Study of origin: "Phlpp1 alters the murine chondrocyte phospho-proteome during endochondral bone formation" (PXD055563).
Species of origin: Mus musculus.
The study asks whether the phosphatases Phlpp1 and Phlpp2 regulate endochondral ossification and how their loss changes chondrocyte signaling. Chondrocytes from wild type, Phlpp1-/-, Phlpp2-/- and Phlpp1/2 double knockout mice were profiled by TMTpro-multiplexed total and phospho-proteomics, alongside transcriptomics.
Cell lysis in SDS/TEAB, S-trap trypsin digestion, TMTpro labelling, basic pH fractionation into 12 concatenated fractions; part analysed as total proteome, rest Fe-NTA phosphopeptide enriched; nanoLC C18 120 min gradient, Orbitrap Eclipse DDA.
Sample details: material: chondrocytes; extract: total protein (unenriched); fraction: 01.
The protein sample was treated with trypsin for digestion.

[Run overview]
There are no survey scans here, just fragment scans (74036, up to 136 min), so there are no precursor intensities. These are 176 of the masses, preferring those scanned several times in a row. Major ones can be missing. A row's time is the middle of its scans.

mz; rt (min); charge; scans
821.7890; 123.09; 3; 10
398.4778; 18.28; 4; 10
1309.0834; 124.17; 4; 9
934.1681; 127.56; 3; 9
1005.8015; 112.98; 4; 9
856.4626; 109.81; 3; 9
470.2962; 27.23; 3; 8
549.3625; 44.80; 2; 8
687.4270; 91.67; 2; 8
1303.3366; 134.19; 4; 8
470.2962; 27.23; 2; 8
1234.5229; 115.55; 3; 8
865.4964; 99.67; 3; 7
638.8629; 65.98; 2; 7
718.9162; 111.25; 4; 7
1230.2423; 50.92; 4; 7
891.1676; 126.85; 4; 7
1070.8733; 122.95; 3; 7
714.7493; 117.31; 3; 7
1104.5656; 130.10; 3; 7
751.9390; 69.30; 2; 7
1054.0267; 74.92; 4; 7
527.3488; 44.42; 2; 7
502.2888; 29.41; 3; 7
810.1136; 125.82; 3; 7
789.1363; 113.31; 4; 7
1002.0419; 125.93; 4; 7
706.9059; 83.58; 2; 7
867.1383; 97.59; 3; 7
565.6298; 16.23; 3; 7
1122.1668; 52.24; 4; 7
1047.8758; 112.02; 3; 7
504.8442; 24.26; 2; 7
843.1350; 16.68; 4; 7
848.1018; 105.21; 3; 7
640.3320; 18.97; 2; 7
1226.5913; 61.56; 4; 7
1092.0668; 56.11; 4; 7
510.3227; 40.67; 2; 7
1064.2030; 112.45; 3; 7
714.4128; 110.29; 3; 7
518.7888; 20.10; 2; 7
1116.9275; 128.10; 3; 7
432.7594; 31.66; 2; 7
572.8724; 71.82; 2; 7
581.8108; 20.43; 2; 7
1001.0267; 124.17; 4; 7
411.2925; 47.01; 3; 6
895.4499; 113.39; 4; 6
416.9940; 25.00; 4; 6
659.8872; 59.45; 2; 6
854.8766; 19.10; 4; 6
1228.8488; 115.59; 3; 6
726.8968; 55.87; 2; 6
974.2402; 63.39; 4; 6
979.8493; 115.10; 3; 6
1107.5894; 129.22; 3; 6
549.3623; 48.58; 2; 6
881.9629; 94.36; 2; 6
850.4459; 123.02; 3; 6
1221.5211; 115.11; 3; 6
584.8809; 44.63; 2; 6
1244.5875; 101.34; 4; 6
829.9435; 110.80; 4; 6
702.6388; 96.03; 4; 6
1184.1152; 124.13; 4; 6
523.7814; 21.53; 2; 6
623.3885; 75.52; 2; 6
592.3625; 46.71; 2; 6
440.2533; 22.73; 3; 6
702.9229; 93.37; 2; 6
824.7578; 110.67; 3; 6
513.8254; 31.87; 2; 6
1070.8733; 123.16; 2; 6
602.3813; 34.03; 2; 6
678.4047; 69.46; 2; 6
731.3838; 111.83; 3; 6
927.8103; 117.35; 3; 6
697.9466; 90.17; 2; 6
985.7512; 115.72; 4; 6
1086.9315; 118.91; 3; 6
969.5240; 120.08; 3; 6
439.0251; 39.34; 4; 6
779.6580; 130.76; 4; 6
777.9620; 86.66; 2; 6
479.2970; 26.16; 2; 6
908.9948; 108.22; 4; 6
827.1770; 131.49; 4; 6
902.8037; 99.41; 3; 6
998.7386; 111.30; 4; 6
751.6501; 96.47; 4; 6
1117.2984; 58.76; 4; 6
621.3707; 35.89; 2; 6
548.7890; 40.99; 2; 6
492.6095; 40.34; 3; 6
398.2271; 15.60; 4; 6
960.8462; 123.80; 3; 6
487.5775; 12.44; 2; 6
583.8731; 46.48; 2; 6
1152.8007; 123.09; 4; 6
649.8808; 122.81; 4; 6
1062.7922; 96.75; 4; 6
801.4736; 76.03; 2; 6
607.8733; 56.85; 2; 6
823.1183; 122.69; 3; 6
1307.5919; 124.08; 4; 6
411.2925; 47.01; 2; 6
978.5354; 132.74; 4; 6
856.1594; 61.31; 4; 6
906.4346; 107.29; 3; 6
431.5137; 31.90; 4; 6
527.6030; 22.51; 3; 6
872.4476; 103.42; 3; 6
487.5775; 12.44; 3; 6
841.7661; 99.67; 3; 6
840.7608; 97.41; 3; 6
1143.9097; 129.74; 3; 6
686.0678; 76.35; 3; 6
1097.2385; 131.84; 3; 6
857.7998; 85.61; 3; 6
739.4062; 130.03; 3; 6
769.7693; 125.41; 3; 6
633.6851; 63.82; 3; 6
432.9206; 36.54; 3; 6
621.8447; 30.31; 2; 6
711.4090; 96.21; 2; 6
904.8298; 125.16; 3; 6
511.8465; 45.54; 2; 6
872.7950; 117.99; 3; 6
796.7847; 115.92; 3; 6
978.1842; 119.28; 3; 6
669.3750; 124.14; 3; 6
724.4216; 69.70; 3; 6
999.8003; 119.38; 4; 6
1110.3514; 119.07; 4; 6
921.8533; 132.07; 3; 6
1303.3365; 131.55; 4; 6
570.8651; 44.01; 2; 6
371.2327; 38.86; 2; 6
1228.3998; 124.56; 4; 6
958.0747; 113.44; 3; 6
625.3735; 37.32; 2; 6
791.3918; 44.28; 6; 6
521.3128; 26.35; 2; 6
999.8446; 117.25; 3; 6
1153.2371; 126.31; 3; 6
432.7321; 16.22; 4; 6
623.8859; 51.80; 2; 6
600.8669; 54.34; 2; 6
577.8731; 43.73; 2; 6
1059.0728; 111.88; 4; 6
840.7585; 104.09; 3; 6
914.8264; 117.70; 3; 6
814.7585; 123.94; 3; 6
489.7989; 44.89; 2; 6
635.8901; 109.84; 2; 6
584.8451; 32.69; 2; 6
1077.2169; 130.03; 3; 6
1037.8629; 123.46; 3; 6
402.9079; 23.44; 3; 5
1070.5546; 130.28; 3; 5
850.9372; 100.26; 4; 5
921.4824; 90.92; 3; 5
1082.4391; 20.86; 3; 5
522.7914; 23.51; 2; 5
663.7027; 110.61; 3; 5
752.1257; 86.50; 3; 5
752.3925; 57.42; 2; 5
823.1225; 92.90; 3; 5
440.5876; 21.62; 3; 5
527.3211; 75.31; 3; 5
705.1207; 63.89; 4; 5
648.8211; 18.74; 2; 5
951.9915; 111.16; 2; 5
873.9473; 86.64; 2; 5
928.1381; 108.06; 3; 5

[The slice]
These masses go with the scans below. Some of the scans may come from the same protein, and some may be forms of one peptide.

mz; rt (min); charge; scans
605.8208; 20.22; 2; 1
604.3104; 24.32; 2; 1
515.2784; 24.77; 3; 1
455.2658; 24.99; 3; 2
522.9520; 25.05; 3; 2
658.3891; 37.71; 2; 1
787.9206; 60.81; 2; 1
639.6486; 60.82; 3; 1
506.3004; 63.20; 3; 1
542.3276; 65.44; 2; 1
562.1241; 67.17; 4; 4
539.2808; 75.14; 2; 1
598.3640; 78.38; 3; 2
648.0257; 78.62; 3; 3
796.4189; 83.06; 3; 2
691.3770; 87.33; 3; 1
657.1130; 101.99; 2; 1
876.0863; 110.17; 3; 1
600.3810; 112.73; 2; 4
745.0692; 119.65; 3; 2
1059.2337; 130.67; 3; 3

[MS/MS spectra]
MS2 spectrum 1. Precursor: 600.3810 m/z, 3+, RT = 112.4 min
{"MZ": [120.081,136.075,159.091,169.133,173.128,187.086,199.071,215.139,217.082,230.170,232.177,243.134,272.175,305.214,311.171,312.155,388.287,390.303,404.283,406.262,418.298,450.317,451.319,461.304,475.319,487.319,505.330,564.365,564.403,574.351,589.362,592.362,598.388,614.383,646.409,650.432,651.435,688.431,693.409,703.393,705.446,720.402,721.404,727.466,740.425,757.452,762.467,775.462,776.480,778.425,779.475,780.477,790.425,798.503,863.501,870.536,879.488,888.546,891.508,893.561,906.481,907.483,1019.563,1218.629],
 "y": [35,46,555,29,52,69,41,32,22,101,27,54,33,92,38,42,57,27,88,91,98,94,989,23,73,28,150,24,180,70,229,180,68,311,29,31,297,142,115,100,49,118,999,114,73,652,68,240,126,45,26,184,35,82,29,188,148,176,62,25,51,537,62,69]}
Peak identities:
451.32 → y1
614.38 → y2
727.47 → y3
798.50 → y4
404.28 → b1
475.32 → b2
589.36 → b3
688.43 → b4
775.46 → b5
888.55 → b6
757.45 → b5-H2O
870.54 → b6-H2O
136.08 → imm Y
305.21 → tag ion
Plausible peptides:
1. [TMTpro]-VANVSLLALYK[TMTpro] (confidence 0.99)
From: Small ribosomal subunit protein uS12 (Rps23, P62267)
Likely interfering peptide: [TMTpro]-TVSEWLESIK[TMTpro] (3+, m/z 600.68): b2 505.33, y2 564.40, b3 592.36, y3 651.44, b4 721.40, y4 780.48, y5 893.56, b5 907.48

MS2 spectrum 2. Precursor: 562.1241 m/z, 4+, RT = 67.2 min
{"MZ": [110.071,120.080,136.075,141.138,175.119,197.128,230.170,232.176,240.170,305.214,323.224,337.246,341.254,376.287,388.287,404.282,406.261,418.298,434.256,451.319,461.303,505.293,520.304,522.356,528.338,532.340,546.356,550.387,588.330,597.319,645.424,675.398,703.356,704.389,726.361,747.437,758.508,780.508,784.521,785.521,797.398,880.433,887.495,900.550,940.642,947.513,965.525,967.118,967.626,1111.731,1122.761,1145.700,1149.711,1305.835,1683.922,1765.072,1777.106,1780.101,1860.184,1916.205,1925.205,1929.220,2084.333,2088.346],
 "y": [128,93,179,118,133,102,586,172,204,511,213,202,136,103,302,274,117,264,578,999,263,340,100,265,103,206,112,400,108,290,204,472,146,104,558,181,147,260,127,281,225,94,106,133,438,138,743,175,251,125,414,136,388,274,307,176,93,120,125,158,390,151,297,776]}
Peak identities:
451.32 → y1
940.64 → y3
528.34 → y4^2
461.30 → y8^4
404.28 → b1
532.34 → b2
645.42 → b3
758.51 → b4
1305.84 → b6
376.29 → a1
305.21 → tag ion
Plausible peptides:
1. [TMTpro]-VQLIK[TMTpro]N[Deamidated]GK[TMTpro]K[TMTpro] (confidence 0.99)
From: Small ribosomal subunit protein uS12 (Rps23, P62267)

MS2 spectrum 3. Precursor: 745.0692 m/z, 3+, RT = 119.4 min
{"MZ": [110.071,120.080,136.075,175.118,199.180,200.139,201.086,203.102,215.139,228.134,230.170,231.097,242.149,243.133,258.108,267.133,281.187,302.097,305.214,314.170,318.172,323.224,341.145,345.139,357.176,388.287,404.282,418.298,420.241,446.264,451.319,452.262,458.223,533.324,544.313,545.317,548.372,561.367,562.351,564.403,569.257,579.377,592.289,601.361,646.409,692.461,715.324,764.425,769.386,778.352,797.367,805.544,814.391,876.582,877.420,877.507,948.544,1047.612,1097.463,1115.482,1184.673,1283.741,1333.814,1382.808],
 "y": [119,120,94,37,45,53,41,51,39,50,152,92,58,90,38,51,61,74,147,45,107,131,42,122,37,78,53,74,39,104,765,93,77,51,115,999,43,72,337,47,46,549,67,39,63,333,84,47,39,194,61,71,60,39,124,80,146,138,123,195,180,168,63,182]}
Peak identities:
451.32 → y1
579.38 → y2
692.46 → y3
805.54 → y4
876.58 → y5
231.10 → b2
345.14 → b3
458.22 → b4
715.32 → b6
814.39 → b7
1115.48 → b10
561.37 → y2-H2O
562.35 → y2-NH3
569.26 → b5-NH3
797.37 → b7-NH3
1097.46 → b10-H2O
203.10 → a2
302.10 → DGE internal
314.17 → IEA internal
357.18 → ENL internal
305.21 → tag ion
Plausible peptides:
1. TENLQEVDGEIEALLQK[TMTpro] (confidence 0.99)
From: Nuclear valosin-containing protein-like (Nvl, Q9DBY8)

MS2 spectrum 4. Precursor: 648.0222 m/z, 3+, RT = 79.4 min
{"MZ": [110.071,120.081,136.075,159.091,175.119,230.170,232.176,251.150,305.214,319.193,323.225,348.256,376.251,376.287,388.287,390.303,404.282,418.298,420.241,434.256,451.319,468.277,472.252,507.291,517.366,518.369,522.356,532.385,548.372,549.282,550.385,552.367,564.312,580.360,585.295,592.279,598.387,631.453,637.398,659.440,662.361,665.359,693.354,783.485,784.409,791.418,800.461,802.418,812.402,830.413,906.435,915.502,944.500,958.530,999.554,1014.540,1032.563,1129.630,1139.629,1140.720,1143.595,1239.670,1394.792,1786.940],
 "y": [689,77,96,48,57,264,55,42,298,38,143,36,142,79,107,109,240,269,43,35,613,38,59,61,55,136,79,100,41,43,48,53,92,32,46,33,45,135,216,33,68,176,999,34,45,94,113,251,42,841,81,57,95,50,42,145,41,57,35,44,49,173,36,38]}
Peak identities:
451.32 → y1
637.40 → y2
800.46 → y3
999.55 → y5
376.25 → b1
507.29 → b2
564.31 → b3
693.35 → b4
830.41 → b5
472.25 → b6^2
1014.54 → b7
812.40 → b5-H2O
348.26 → a1
665.36 → a4
802.42 → a5
251.15 → HL internal
110.07 → imm H
136.08 → imm Y
159.09 → imm W
305.21 → tag ion
Plausible peptides:
1. [TMTpro]-AMGEHLAQYWK[TMTpro] (confidence 0.99)
From: ATPase MORC2A (Morc2a, Q69ZX6) (or a close relative)

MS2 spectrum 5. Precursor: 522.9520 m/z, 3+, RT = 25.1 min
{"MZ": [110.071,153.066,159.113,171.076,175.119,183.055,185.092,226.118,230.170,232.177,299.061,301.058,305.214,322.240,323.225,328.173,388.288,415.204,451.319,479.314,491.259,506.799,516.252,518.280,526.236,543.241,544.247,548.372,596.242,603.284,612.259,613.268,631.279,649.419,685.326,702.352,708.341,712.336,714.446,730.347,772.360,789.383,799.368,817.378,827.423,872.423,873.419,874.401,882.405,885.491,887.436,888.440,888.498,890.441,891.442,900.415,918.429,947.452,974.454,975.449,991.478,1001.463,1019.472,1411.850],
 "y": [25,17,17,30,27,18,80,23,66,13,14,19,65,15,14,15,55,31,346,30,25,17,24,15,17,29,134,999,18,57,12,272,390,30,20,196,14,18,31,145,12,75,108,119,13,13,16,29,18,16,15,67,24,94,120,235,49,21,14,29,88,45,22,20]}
Peak identities:
451.32 → y1
548.37 → y2
649.42 → y3
328.17 → b3
415.20 → b4
544.25 → b5
631.28 → b6
730.35 → b7
817.38 → b8
918.43 → b9
1019.47 → b10
526.24 → b5-H2O
613.27 → b6-H2O
712.34 → b7-H2O
799.37 → b8-H2O
900.42 → b9-H2O
1001.46 → b10-H2O
516.25 → a5
603.28 → a6
702.35 → a7
789.38 → a8
991.48 → a10
305.21 → tag ion
Plausible peptides:
1. RGNSESVSTTPK[TMTpro] (confidence 0.99)
From: Nuclear valosin-containing protein-like (Nvl, Q9DBY8)

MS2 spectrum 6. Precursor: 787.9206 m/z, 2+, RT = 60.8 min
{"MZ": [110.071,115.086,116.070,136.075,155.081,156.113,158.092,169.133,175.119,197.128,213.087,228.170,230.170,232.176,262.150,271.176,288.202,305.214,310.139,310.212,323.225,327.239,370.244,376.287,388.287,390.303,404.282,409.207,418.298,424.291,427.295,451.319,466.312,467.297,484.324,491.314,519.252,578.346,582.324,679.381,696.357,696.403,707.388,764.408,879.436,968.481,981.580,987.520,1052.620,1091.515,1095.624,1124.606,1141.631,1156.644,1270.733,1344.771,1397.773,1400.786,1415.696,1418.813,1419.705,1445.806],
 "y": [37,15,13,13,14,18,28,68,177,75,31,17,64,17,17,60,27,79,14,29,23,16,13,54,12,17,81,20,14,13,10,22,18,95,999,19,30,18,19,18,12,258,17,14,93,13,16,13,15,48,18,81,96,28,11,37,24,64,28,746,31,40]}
Peak identities:
175.12 → y1
288.20 → y2
484.32 → y4
696.40 → y6
404.28 → b1
491.31 → b2
578.35 → b3
707.39 → b4
764.41 → b5
879.44 → b6
1091.52 → b8
158.09 → y1-NH3
271.18 → y2-NH3
370.24 → y3-NH3
466.31 → y4-H2O
467.30 → y4-NH3
582.32 → y5-NH3
679.38 → y6-NH3
376.29 → a1
169.13 → PV-CO internal
197.13 → PV internal
213.09 → DP internal
310.14 → PDP internal
310.21 → PVL internal
409.21 → PDPV internal
305.21 → tag ion
Plausible peptides:
1. [TMTpro]-VSSEGDPDPVLR (confidence 0.99)
From: Probable ATP-dependent RNA helicase DHX35 (Dhx35, A2ACQ1)

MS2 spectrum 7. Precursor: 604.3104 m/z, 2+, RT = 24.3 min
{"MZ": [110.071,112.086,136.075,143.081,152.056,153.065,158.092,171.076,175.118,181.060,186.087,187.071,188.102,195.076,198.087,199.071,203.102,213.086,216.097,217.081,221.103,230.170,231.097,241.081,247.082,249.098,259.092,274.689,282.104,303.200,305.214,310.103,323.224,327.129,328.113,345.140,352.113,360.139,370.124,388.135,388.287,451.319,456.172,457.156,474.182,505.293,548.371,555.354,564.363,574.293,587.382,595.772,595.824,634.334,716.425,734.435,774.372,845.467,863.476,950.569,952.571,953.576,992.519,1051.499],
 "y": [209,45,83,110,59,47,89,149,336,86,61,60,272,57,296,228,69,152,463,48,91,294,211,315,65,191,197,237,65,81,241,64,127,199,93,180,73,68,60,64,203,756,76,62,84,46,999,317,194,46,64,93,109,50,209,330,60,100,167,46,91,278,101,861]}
Peak identities:
451.32 → y1
548.37 → y2
734.44 → y4
863.48 → y5
992.52 → y6
216.10 → b2
345.14 → b3
474.18 → b4
587.38 → y3-H2O
716.43 → y4-H2O
845.47 → y5-H2O
198.09 → b2-H2O
199.07 → b2-NH3
327.13 → b3-H2O
328.11 → b3-NH3
456.17 → b4-H2O
457.16 → b4-NH3
188.10 → a2
187.07 → EG internal
203.10 → TE-CO internal
213.09 → TE-H2O internal
231.10 → TE internal
241.08 → EE-H2O internal
259.09 → EE internal
360.14 → TEE internal
370.12 → EEE-H2O internal
388.14 → EEE internal
305.21 → tag ion
Plausible peptides:
1. NTEEEGPK[TMTpro] (confidence 0.99)
From: Bcl-2-associated transcription factor 1 (Bclaf1, Q8K019)

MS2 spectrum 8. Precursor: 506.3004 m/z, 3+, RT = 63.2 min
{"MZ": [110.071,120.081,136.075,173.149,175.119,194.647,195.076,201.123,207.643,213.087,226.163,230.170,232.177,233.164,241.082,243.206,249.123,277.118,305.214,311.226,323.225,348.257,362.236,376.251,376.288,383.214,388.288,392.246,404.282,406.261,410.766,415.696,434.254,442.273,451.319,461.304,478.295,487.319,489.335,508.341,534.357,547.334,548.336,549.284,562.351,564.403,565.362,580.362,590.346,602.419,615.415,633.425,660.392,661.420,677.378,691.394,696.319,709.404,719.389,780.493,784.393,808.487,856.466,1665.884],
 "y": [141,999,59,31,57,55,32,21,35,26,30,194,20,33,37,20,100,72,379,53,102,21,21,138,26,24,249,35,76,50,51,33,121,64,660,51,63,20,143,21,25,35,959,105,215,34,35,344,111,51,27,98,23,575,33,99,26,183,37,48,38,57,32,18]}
Peak identities:
451.32 → y1
226.16 → y1^2
580.36 → y2
709.40 → y3
856.47 → y4
362.24 → b1
562.35 → b3
661.42 → b4
808.49 → b5
691.39 → y3-H2O
534.36 → a3
633.43 → a4
780.49 → a5
201.12 → LS internal
249.12 → FE-CO internal
277.12 → FE internal
120.08 → imm F
305.21 → tag ion
Plausible peptides:
1. [TMTpro]-GLSVFEEK[TMTpro] (confidence 0.55)
2. [TMTpro]-GLSFVEEK[TMTpro] (confidence 0.15)
Two adjacent residues could be the other way round.

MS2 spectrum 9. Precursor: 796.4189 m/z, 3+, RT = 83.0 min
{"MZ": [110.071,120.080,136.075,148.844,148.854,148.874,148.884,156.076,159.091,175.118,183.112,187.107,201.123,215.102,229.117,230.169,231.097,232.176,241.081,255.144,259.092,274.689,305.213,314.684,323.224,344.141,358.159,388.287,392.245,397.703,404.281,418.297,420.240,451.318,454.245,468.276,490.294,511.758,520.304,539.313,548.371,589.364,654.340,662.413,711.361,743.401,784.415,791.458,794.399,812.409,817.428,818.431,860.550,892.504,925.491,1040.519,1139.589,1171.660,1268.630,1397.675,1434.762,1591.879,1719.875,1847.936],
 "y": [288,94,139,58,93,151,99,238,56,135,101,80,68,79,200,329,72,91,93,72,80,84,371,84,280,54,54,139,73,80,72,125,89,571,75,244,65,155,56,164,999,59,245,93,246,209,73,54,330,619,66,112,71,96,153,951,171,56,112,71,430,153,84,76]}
Peak identities:
451.32 → y1
548.37 → y2
274.69 → y2^2
794.40 → y11^2
392.25 → b1
539.31 → b2
511.76 → b7^2
110.07 → imm H
120.08 → imm F
305.21 → tag ion
Plausible peptides:
1. [TMTpro]-SFATSSHRNTEEEGPK[TMTpro] with an M+2 precursor (confidence 0.50)
From: Bcl-2-associated transcription factor 1 (Bclaf1, Q8K019), if the peptide is right

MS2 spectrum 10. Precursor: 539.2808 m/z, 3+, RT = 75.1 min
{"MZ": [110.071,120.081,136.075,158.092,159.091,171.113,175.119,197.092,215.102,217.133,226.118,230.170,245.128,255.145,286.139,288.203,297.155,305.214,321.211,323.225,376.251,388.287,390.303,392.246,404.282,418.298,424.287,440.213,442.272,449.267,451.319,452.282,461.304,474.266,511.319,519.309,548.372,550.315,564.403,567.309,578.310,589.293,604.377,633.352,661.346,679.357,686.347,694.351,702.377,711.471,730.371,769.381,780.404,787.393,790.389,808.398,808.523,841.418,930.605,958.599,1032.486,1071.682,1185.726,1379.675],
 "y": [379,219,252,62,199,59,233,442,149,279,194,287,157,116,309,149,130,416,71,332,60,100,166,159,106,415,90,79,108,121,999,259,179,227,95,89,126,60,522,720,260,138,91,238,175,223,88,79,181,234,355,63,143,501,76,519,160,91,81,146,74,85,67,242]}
Peak identities:
175.12 → y1
474.27 → y4
589.29 → y5
787.39 → y7
452.28 → b1
567.31 → b2
730.37 → b3
158.09 → y1-NH3
255.15 → y2-NH3
769.38 → y7-H2O
424.29 → a1
702.38 → a3
120.08 → imm F
136.08 → imm Y
305.21 → tag ion
Plausible peptides:
1. [TMTpro]-FDYVPTDTTPR (confidence 0.99)
From: ATPase MORC2A (Morc2a, Q69ZX6)

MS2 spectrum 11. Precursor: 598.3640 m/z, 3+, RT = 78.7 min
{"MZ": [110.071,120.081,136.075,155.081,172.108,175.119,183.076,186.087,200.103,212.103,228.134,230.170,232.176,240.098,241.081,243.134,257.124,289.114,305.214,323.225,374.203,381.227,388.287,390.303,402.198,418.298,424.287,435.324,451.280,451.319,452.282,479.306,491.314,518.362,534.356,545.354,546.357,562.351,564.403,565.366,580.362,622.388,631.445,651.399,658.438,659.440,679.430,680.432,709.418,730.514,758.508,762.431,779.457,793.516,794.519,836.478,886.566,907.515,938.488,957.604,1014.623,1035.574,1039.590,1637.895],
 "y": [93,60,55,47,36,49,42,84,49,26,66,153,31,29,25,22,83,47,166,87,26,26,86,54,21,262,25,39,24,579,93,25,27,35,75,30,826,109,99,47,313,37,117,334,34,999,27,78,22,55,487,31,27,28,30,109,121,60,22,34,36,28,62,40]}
Peak identities:
451.32 → y1
580.36 → y2
651.40 → y3
779.46 → y4
836.48 → y5
907.52 → y6
1035.57 → y7
418.30 → b1
546.36 → b2
659.44 → b3
758.51 → b4
886.57 → b5
957.60 → b6
1014.62 → b7
562.35 → y2-H2O
762.43 → y4-NH3
381.23 → y4-H2O^2
390.30 → a1
518.36 → a2
631.45 → a3
730.51 → a4
172.11 → QA-CO internal
186.09 → GQ internal
200.10 → QA internal
228.13 → VQ internal
257.12 → QAG internal
305.21 → tag ion
Plausible peptides:
1. [TMTpro]-LQLVQAGQAEK[TMTpro] (confidence 0.99)
From: Phenylalanine--tRNA ligase alpha subunit (Farsa, Q8C0C7)

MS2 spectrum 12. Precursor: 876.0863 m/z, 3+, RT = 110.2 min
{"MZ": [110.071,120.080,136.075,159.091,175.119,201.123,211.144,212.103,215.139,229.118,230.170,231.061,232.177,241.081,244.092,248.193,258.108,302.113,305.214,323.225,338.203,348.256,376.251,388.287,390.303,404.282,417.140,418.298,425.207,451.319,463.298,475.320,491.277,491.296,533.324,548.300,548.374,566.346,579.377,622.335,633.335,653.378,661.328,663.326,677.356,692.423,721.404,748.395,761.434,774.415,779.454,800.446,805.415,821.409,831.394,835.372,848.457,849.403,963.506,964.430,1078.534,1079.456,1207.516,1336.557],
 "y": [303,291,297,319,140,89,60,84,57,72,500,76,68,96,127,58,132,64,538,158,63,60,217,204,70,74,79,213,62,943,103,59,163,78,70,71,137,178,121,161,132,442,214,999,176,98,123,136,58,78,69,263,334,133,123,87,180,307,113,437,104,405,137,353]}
Peak identities:
451.32 → y1
566.35 → y2
653.38 → y3
800.45 → y4
963.51 → y5
1078.53 → y6
376.25 → b1
491.28 → b2
548.30 → b3
663.33 → b4
849.40 → b5
964.43 → b6
1079.46 → b7
1207.52 → b8
1336.56 → b9
831.39 → b5-H2O
348.26 → a1
821.41 → a5
201.12 → EV-CO internal
229.12 → EV internal
231.06 → DD internal
244.09 → DQ internal
258.11 → QE internal
302.11 → DW internal
417.14 → DWD internal
120.08 → imm F
136.08 → imm Y
159.09 → imm W
305.21 → tag ion
Plausible peptides:
1. [TMTpro]-ADGDWDDQEVLDYFSDK[TMTpro] (confidence 0.99)
From: Bcl-2-associated transcription factor 1 (Bclaf1, Q8K019)

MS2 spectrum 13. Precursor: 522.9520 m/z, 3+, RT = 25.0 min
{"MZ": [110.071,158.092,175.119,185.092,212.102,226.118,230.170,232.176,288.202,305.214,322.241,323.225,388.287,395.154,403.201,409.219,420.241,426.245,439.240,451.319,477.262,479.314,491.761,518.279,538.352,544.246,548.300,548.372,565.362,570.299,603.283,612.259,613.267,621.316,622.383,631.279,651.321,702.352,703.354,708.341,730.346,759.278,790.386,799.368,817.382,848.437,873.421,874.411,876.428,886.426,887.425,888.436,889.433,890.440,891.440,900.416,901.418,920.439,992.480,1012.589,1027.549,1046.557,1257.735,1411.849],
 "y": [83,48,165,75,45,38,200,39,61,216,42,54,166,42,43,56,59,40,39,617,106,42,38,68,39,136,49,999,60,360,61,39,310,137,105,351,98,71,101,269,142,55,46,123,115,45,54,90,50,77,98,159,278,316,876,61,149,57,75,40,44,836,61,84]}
The same precursor as scan 5 and at about the same time. Shared peaks include scan 5's b5, b6, b7, b8, y1 and y2.
Peak identities:
451.32 → y1
548.37 → y2
544.25 → b5
631.28 → b6
730.35 → b7
817.38 → b8
613.27 → b6-H2O
799.37 → b8-H2O
900.42 → b9-H2O
603.28 → a6
702.35 → a7
305.21 → tag ion
Plausible peptides:
1. RGNSESVSTTPK[TMTpro] (confidence 0.99)
From: Nuclear valosin-containing protein-like (Nvl, Q9DBY8)

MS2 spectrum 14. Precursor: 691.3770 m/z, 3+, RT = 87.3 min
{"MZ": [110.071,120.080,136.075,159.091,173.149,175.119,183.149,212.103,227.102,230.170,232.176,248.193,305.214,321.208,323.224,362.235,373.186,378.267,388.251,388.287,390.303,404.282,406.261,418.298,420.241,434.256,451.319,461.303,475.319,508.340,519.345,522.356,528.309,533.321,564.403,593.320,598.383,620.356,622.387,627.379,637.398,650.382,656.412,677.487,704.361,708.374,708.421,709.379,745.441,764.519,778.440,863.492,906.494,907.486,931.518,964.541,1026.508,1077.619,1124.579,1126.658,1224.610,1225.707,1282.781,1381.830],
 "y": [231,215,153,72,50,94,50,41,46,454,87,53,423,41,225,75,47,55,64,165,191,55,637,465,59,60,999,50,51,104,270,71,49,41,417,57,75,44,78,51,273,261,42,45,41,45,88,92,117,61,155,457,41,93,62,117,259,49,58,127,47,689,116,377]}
Peak identities:
451.32 → y1
564.40 → y2
677.49 → y3
764.52 → y4
406.26 → b1
650.38 → b3
778.44 → b4
907.49 → b5
378.27 → a1
475.32 → a2
622.39 → a3
373.19 → PFQ internal
120.08 → imm F
305.21 → tag ion
Plausible peptides:
1. [TMTpro]-TPFQENDGDSLLK[TMTpro] (confidence 0.99)
From: LIM and calponin homology domains-containing protein 1 (Limch1, Q3UH68)

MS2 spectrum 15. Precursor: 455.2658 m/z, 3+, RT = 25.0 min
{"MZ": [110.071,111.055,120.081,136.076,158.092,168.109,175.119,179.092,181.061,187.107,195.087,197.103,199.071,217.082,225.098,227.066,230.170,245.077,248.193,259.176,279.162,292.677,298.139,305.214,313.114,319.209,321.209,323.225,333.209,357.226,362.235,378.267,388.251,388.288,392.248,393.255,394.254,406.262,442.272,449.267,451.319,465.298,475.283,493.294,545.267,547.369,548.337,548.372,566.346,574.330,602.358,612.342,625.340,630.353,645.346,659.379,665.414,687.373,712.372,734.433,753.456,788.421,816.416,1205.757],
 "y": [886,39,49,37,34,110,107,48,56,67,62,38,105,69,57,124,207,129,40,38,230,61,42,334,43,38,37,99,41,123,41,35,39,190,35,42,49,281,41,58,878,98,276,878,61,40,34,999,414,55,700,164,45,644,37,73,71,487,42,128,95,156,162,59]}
Peak identities:
451.32 → y1
548.37 → y2
734.43 → y4
406.26 → b1
493.29 → b2
630.35 → b3
687.37 → b4
816.42 → b5
475.28 → b2-H2O
612.34 → b3-H2O
378.27 → a1
465.30 → a2
602.36 → a3
659.38 → a4
788.42 → a5
195.09 → HG internal
197.10 → SH-CO internal
225.10 → SH internal
110.07 → imm H
305.21 → tag ion
Plausible peptides:
1. [TMTpro]-TSHGEPK[TMTpro] (confidence 0.99)
From: LIM and calponin homology domains-containing protein 1 (Limch1, Q3UH68)

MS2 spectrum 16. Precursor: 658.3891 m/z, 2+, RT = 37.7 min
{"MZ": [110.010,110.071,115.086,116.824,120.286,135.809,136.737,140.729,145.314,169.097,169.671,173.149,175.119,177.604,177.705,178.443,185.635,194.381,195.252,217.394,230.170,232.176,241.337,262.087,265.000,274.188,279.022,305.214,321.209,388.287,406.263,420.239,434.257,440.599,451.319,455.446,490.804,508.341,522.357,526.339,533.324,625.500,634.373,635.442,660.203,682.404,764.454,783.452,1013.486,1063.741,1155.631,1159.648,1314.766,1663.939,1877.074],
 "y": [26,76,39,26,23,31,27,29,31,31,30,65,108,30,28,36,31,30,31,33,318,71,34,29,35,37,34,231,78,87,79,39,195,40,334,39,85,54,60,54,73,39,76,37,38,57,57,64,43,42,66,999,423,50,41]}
Peak identities:
451.32 → y1
508.34 → y2
682.40 → y4
783.45 → y5
434.26 → b1
533.32 → b2
634.37 → b3
406.26 → a1
305.21 → tag ion
Plausible peptides:
1. [TMTpro]-EVTSSGK[TMTpro] (confidence 0.95)
From: Protein capicua homolog (Cic, Q924A2)

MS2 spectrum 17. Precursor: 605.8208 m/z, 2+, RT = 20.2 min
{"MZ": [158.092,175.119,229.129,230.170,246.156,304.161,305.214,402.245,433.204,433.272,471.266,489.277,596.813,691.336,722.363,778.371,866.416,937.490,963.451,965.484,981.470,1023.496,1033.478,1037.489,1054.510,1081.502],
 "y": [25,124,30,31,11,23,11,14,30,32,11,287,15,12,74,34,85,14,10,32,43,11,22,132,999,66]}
Peak identities:
175.12 → y1
246.16 → y2
402.25 → y4
489.28 → y5
691.34 → y7
778.37 → y8
433.27 → b1
722.36 → b4
866.42 → b6
965.48 → b7
158.09 → y1-NH3
229.13 → y2-NH3
471.27 → y5-H2O
937.49 → a7
596.81 → p-H2O^2
305.21 → tag ion
Plausible peptides:
1. [TMTpro]-QSSDSGVAR (confidence 0.99)
From: Protein capicua homolog (Cic, Q924A2)

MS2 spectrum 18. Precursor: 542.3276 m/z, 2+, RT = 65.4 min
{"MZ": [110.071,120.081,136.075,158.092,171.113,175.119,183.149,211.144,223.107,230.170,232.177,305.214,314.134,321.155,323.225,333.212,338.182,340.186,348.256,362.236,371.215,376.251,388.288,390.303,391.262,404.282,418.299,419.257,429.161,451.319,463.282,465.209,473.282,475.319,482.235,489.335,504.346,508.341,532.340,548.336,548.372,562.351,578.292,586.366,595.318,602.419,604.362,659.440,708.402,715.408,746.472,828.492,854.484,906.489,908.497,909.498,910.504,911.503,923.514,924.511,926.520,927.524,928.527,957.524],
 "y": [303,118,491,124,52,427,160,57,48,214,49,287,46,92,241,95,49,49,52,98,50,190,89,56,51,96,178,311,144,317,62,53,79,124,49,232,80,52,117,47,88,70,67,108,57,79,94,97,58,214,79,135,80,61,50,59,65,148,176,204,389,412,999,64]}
Peak identities:
175.12 → y1
338.18 → y2
482.24 → y4
595.32 → y5
708.40 → y6
376.25 → b1
489.34 → b2
602.42 → b3
659.44 → b4
746.47 → b5
158.09 → y1-NH3
321.16 → y2-NH3
465.21 → y4-NH3
578.29 → y5-NH3
348.26 → a1
136.08 → imm Y
305.21 → tag ion
Plausible peptides:
1. [TMTpro]-AILGSYR (confidence 0.99)
From: Protein capicua homolog (Cic, Q924A2)

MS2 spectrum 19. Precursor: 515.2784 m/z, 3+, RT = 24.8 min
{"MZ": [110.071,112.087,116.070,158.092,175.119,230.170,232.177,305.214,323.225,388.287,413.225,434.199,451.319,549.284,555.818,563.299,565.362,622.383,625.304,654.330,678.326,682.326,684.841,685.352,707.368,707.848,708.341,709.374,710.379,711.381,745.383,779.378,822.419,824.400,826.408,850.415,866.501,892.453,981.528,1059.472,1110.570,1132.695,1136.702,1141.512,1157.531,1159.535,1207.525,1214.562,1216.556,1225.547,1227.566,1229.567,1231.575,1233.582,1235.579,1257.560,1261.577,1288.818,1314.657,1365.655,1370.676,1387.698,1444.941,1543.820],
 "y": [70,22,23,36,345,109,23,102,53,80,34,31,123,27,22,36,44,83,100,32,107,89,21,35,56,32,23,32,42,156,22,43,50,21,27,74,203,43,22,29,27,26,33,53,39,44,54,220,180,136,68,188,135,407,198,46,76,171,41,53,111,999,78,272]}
Peak identities:
175.12 → y1
434.20 → y4
866.50 → y5
981.53 → y6
1110.57 → y7
563.30 → b2
678.33 → b3
555.82 → b4^2
685.35 → b7^2
158.09 → y1-NH3
1543.82 → p
112.09 → imm R-NH3
305.21 → tag ion
Plausible peptides:
1. [TMTpro]-EEDK[TMTpro]GSDR (confidence 0.90)
From: Bcl-2-associated transcription factor 1 (Bclaf1, Q8K019)

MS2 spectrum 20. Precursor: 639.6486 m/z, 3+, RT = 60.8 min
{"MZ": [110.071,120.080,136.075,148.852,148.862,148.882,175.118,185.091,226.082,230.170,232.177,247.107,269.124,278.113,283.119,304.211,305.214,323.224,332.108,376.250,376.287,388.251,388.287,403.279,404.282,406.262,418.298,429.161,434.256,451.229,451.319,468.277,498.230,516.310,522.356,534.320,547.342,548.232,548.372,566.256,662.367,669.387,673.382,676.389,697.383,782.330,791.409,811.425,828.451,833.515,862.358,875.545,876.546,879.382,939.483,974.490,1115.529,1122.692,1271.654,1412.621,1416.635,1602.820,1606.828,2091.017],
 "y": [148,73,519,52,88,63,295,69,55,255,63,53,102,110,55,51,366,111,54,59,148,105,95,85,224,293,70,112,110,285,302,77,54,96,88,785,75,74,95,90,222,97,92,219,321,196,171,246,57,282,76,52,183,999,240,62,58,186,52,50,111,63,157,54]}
Peak identities:
175.12 → y1
451.23 → y3
566.26 → y4
782.33 → y6
879.38 → y7
406.26 → b1
534.32 → b2
697.38 → b3
811.43 → b4
939.48 → b5
862.36 → y7-NH3
516.31 → b2-H2O
669.39 → a3
185.09 → PS internal
278.11 → YN internal
332.11 → SED internal
429.16 → PSED internal
120.08 → imm F
136.08 → imm Y
305.21 → tag ion
Plausible peptides:
1. [TMTpro]-TQYNQVPSEDFER (confidence 0.99)
From: Coxsackievirus and adenovirus receptor homolog (Cxadr, P97792)

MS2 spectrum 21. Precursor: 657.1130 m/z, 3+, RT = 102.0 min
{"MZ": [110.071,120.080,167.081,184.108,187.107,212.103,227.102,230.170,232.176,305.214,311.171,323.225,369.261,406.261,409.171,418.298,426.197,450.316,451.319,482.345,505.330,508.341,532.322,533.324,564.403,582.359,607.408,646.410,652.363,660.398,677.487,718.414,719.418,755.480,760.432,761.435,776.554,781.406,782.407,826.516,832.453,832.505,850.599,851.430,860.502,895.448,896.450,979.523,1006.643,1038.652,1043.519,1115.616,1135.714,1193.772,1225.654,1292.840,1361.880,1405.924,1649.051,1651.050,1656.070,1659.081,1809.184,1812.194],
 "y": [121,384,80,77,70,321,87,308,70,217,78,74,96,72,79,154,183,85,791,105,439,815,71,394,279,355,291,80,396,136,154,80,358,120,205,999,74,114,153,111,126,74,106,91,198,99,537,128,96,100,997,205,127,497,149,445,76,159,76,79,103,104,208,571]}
Peak identities:
451.32 → y1
564.40 → y2
677.49 → y3
776.55 → y4
1006.64 → y6
369.26 → b1^2
850.60 → b2
482.35 → b3^2
1193.77 → b5
1292.84 → b6
1405.92 → b7
305.21 → tag ion
Plausible peptides:
1. [TMTpro]-K[TMTpro]LLTEVILK[TMTpro] (confidence 0.85)
2. [TMTpro]-LK[TMTpro]TLEVLLK[TMTpro] (confidence 0.10)
The fragments do not clearly separate these candidates.
From: Phenylalanine--tRNA ligase alpha subunit (Farsa, Q8C0C7)

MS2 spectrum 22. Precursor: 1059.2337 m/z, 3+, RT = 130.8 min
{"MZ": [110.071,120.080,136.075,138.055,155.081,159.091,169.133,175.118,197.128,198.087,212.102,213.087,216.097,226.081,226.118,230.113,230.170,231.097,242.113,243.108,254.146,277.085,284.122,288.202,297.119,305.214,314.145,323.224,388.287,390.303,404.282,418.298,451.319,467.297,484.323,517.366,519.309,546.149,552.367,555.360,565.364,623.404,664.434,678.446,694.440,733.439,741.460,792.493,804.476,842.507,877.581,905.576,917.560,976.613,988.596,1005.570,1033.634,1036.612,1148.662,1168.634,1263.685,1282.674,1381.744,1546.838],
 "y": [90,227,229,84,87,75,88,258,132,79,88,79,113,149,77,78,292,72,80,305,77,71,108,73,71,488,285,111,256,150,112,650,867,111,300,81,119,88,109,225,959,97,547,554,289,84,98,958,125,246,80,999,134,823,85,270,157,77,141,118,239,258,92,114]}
Peak identities:
451.32 → y1
678.45 → y3
1036.61 → y6
418.30 → b1
565.36 → b2
664.43 → b3
792.49 → b4
905.58 → b5
976.61 → b6
1033.63 → b7
1148.66 → b8
1263.69 → b9
390.30 → a1
877.58 → a5
213.09 → TE-H2O internal
231.10 → TE internal
277.09 → M[Oxidation]E internal
120.08 → imm F
305.21 → tag ion
Plausible peptides:
1. [TMTpro]-LFVQLAGDDM[Oxidation]EVSATELMNILNK[TMTpro] (confidence 0.95)
From: Calpain small subunit 1 (Capns1, O88456)

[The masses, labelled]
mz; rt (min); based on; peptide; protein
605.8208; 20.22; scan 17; [TMTpro]-QSSDSGVAR; Cic
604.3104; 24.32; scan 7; NTEEEGPK[TMTpro]; Bclaf1
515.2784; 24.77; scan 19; [TMTpro]-EEDK[TMTpro]GSDR; Bclaf1
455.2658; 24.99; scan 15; [TMTpro]-TSHGEPK[TMTpro]; Limch1
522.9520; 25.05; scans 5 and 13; RGNSESVSTTPK[TMTpro]; Nvl
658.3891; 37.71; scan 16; [TMTpro]-EVTSSGK[TMTpro]; Cic
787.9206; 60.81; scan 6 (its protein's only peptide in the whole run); [TMTpro]-VSSEGDPDPVLR; Dhx35 (rests on one peptide)
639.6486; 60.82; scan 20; [TMTpro]-TQYNQVPSEDFER; Cxadr
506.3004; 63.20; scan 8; [TMTpro]-GLSVFEEK[TMTpro] (uncertain); -
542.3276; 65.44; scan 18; [TMTpro]-AILGSYR; Cic
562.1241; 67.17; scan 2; [TMTpro]-VQLIK[TMTpro]N[Deamidated]GK[TMTpro]K[TMTpro]; Rps23
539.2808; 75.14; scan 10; [TMTpro]-FDYVPTDTTPR; Morc2a
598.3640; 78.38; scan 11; [TMTpro]-LQLVQAGQAEK[TMTpro]; Farsa
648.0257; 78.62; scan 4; [TMTpro]-AMGEHLAQYWK[TMTpro]; Morc2a (or a close relative)
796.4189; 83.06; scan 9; [TMTpro]-SFATSSHRNTEEEGPK[TMTpro] with an M+2 precursor (only a guess); Bclaf1, if the peptide is right
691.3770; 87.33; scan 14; [TMTpro]-TPFQENDGDSLLK[TMTpro]; Limch1
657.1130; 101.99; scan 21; [TMTpro]-K[TMTpro]LLTEVILK[TMTpro]; Farsa
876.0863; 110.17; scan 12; [TMTpro]-ADGDWDDQEVLDYFSDK[TMTpro]; Bclaf1
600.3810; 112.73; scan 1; [TMTpro]-VANVSLLALYK[TMTpro]; Rps23
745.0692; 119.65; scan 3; TENLQEVDGEIEALLQK[TMTpro]; Nvl
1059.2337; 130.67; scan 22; [TMTpro]-LFVQLAGDDM[Oxidation]EVSATELMNILNK[TMTpro]; Capns1

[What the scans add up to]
- Scans 1 and 2: 2 peptides of Small ribosomal subunit protein uS12 (Rps23, P62267). These scans cover residues 72-80 and 125-135 of its 143 residues.
- Scans 3, 5 and 13: 2 peptides of Nuclear valosin-containing protein-like (Nvl, Q9DBY8). These scans cover residues 128-139 and 231-247 of its 855 residues.
- Scans 4 and 10: 2 peptides of ATPase MORC2A (Morc2a, Q69ZX6). These scans cover residues 442-452 and 826-836 of its 1030 residues. 1 of the peptides could also come from a close relative.
- Scans 7, 12 and 19: 3 peptides of Bcl-2-associated transcription factor 1 (Bclaf1, Q8K019). These scans cover residues 369-385, 428-435 and 478-485 of its 919 residues. Scan 9 may belong here too.
- Scans 11 and 21: 2 peptides of Phenylalanine--tRNA ligase alpha subunit (Farsa, Q8C0C7). These scans cover residues 140-150 and 163-171 of its 508 residues.
- Scans 14 and 15: 2 peptides of LIM and calponin homology domains-containing protein 1 (Limch1, Q3UH68). These scans cover residues 255-261 and 874-886 of its 1057 residues.
- Scans 16, 17 and 18: 3 peptides of Protein capicua homolog (Cic, Q924A2). These scans cover residues 2108-2116, 2226-2232 and 2287-2293 of its 2510 residues.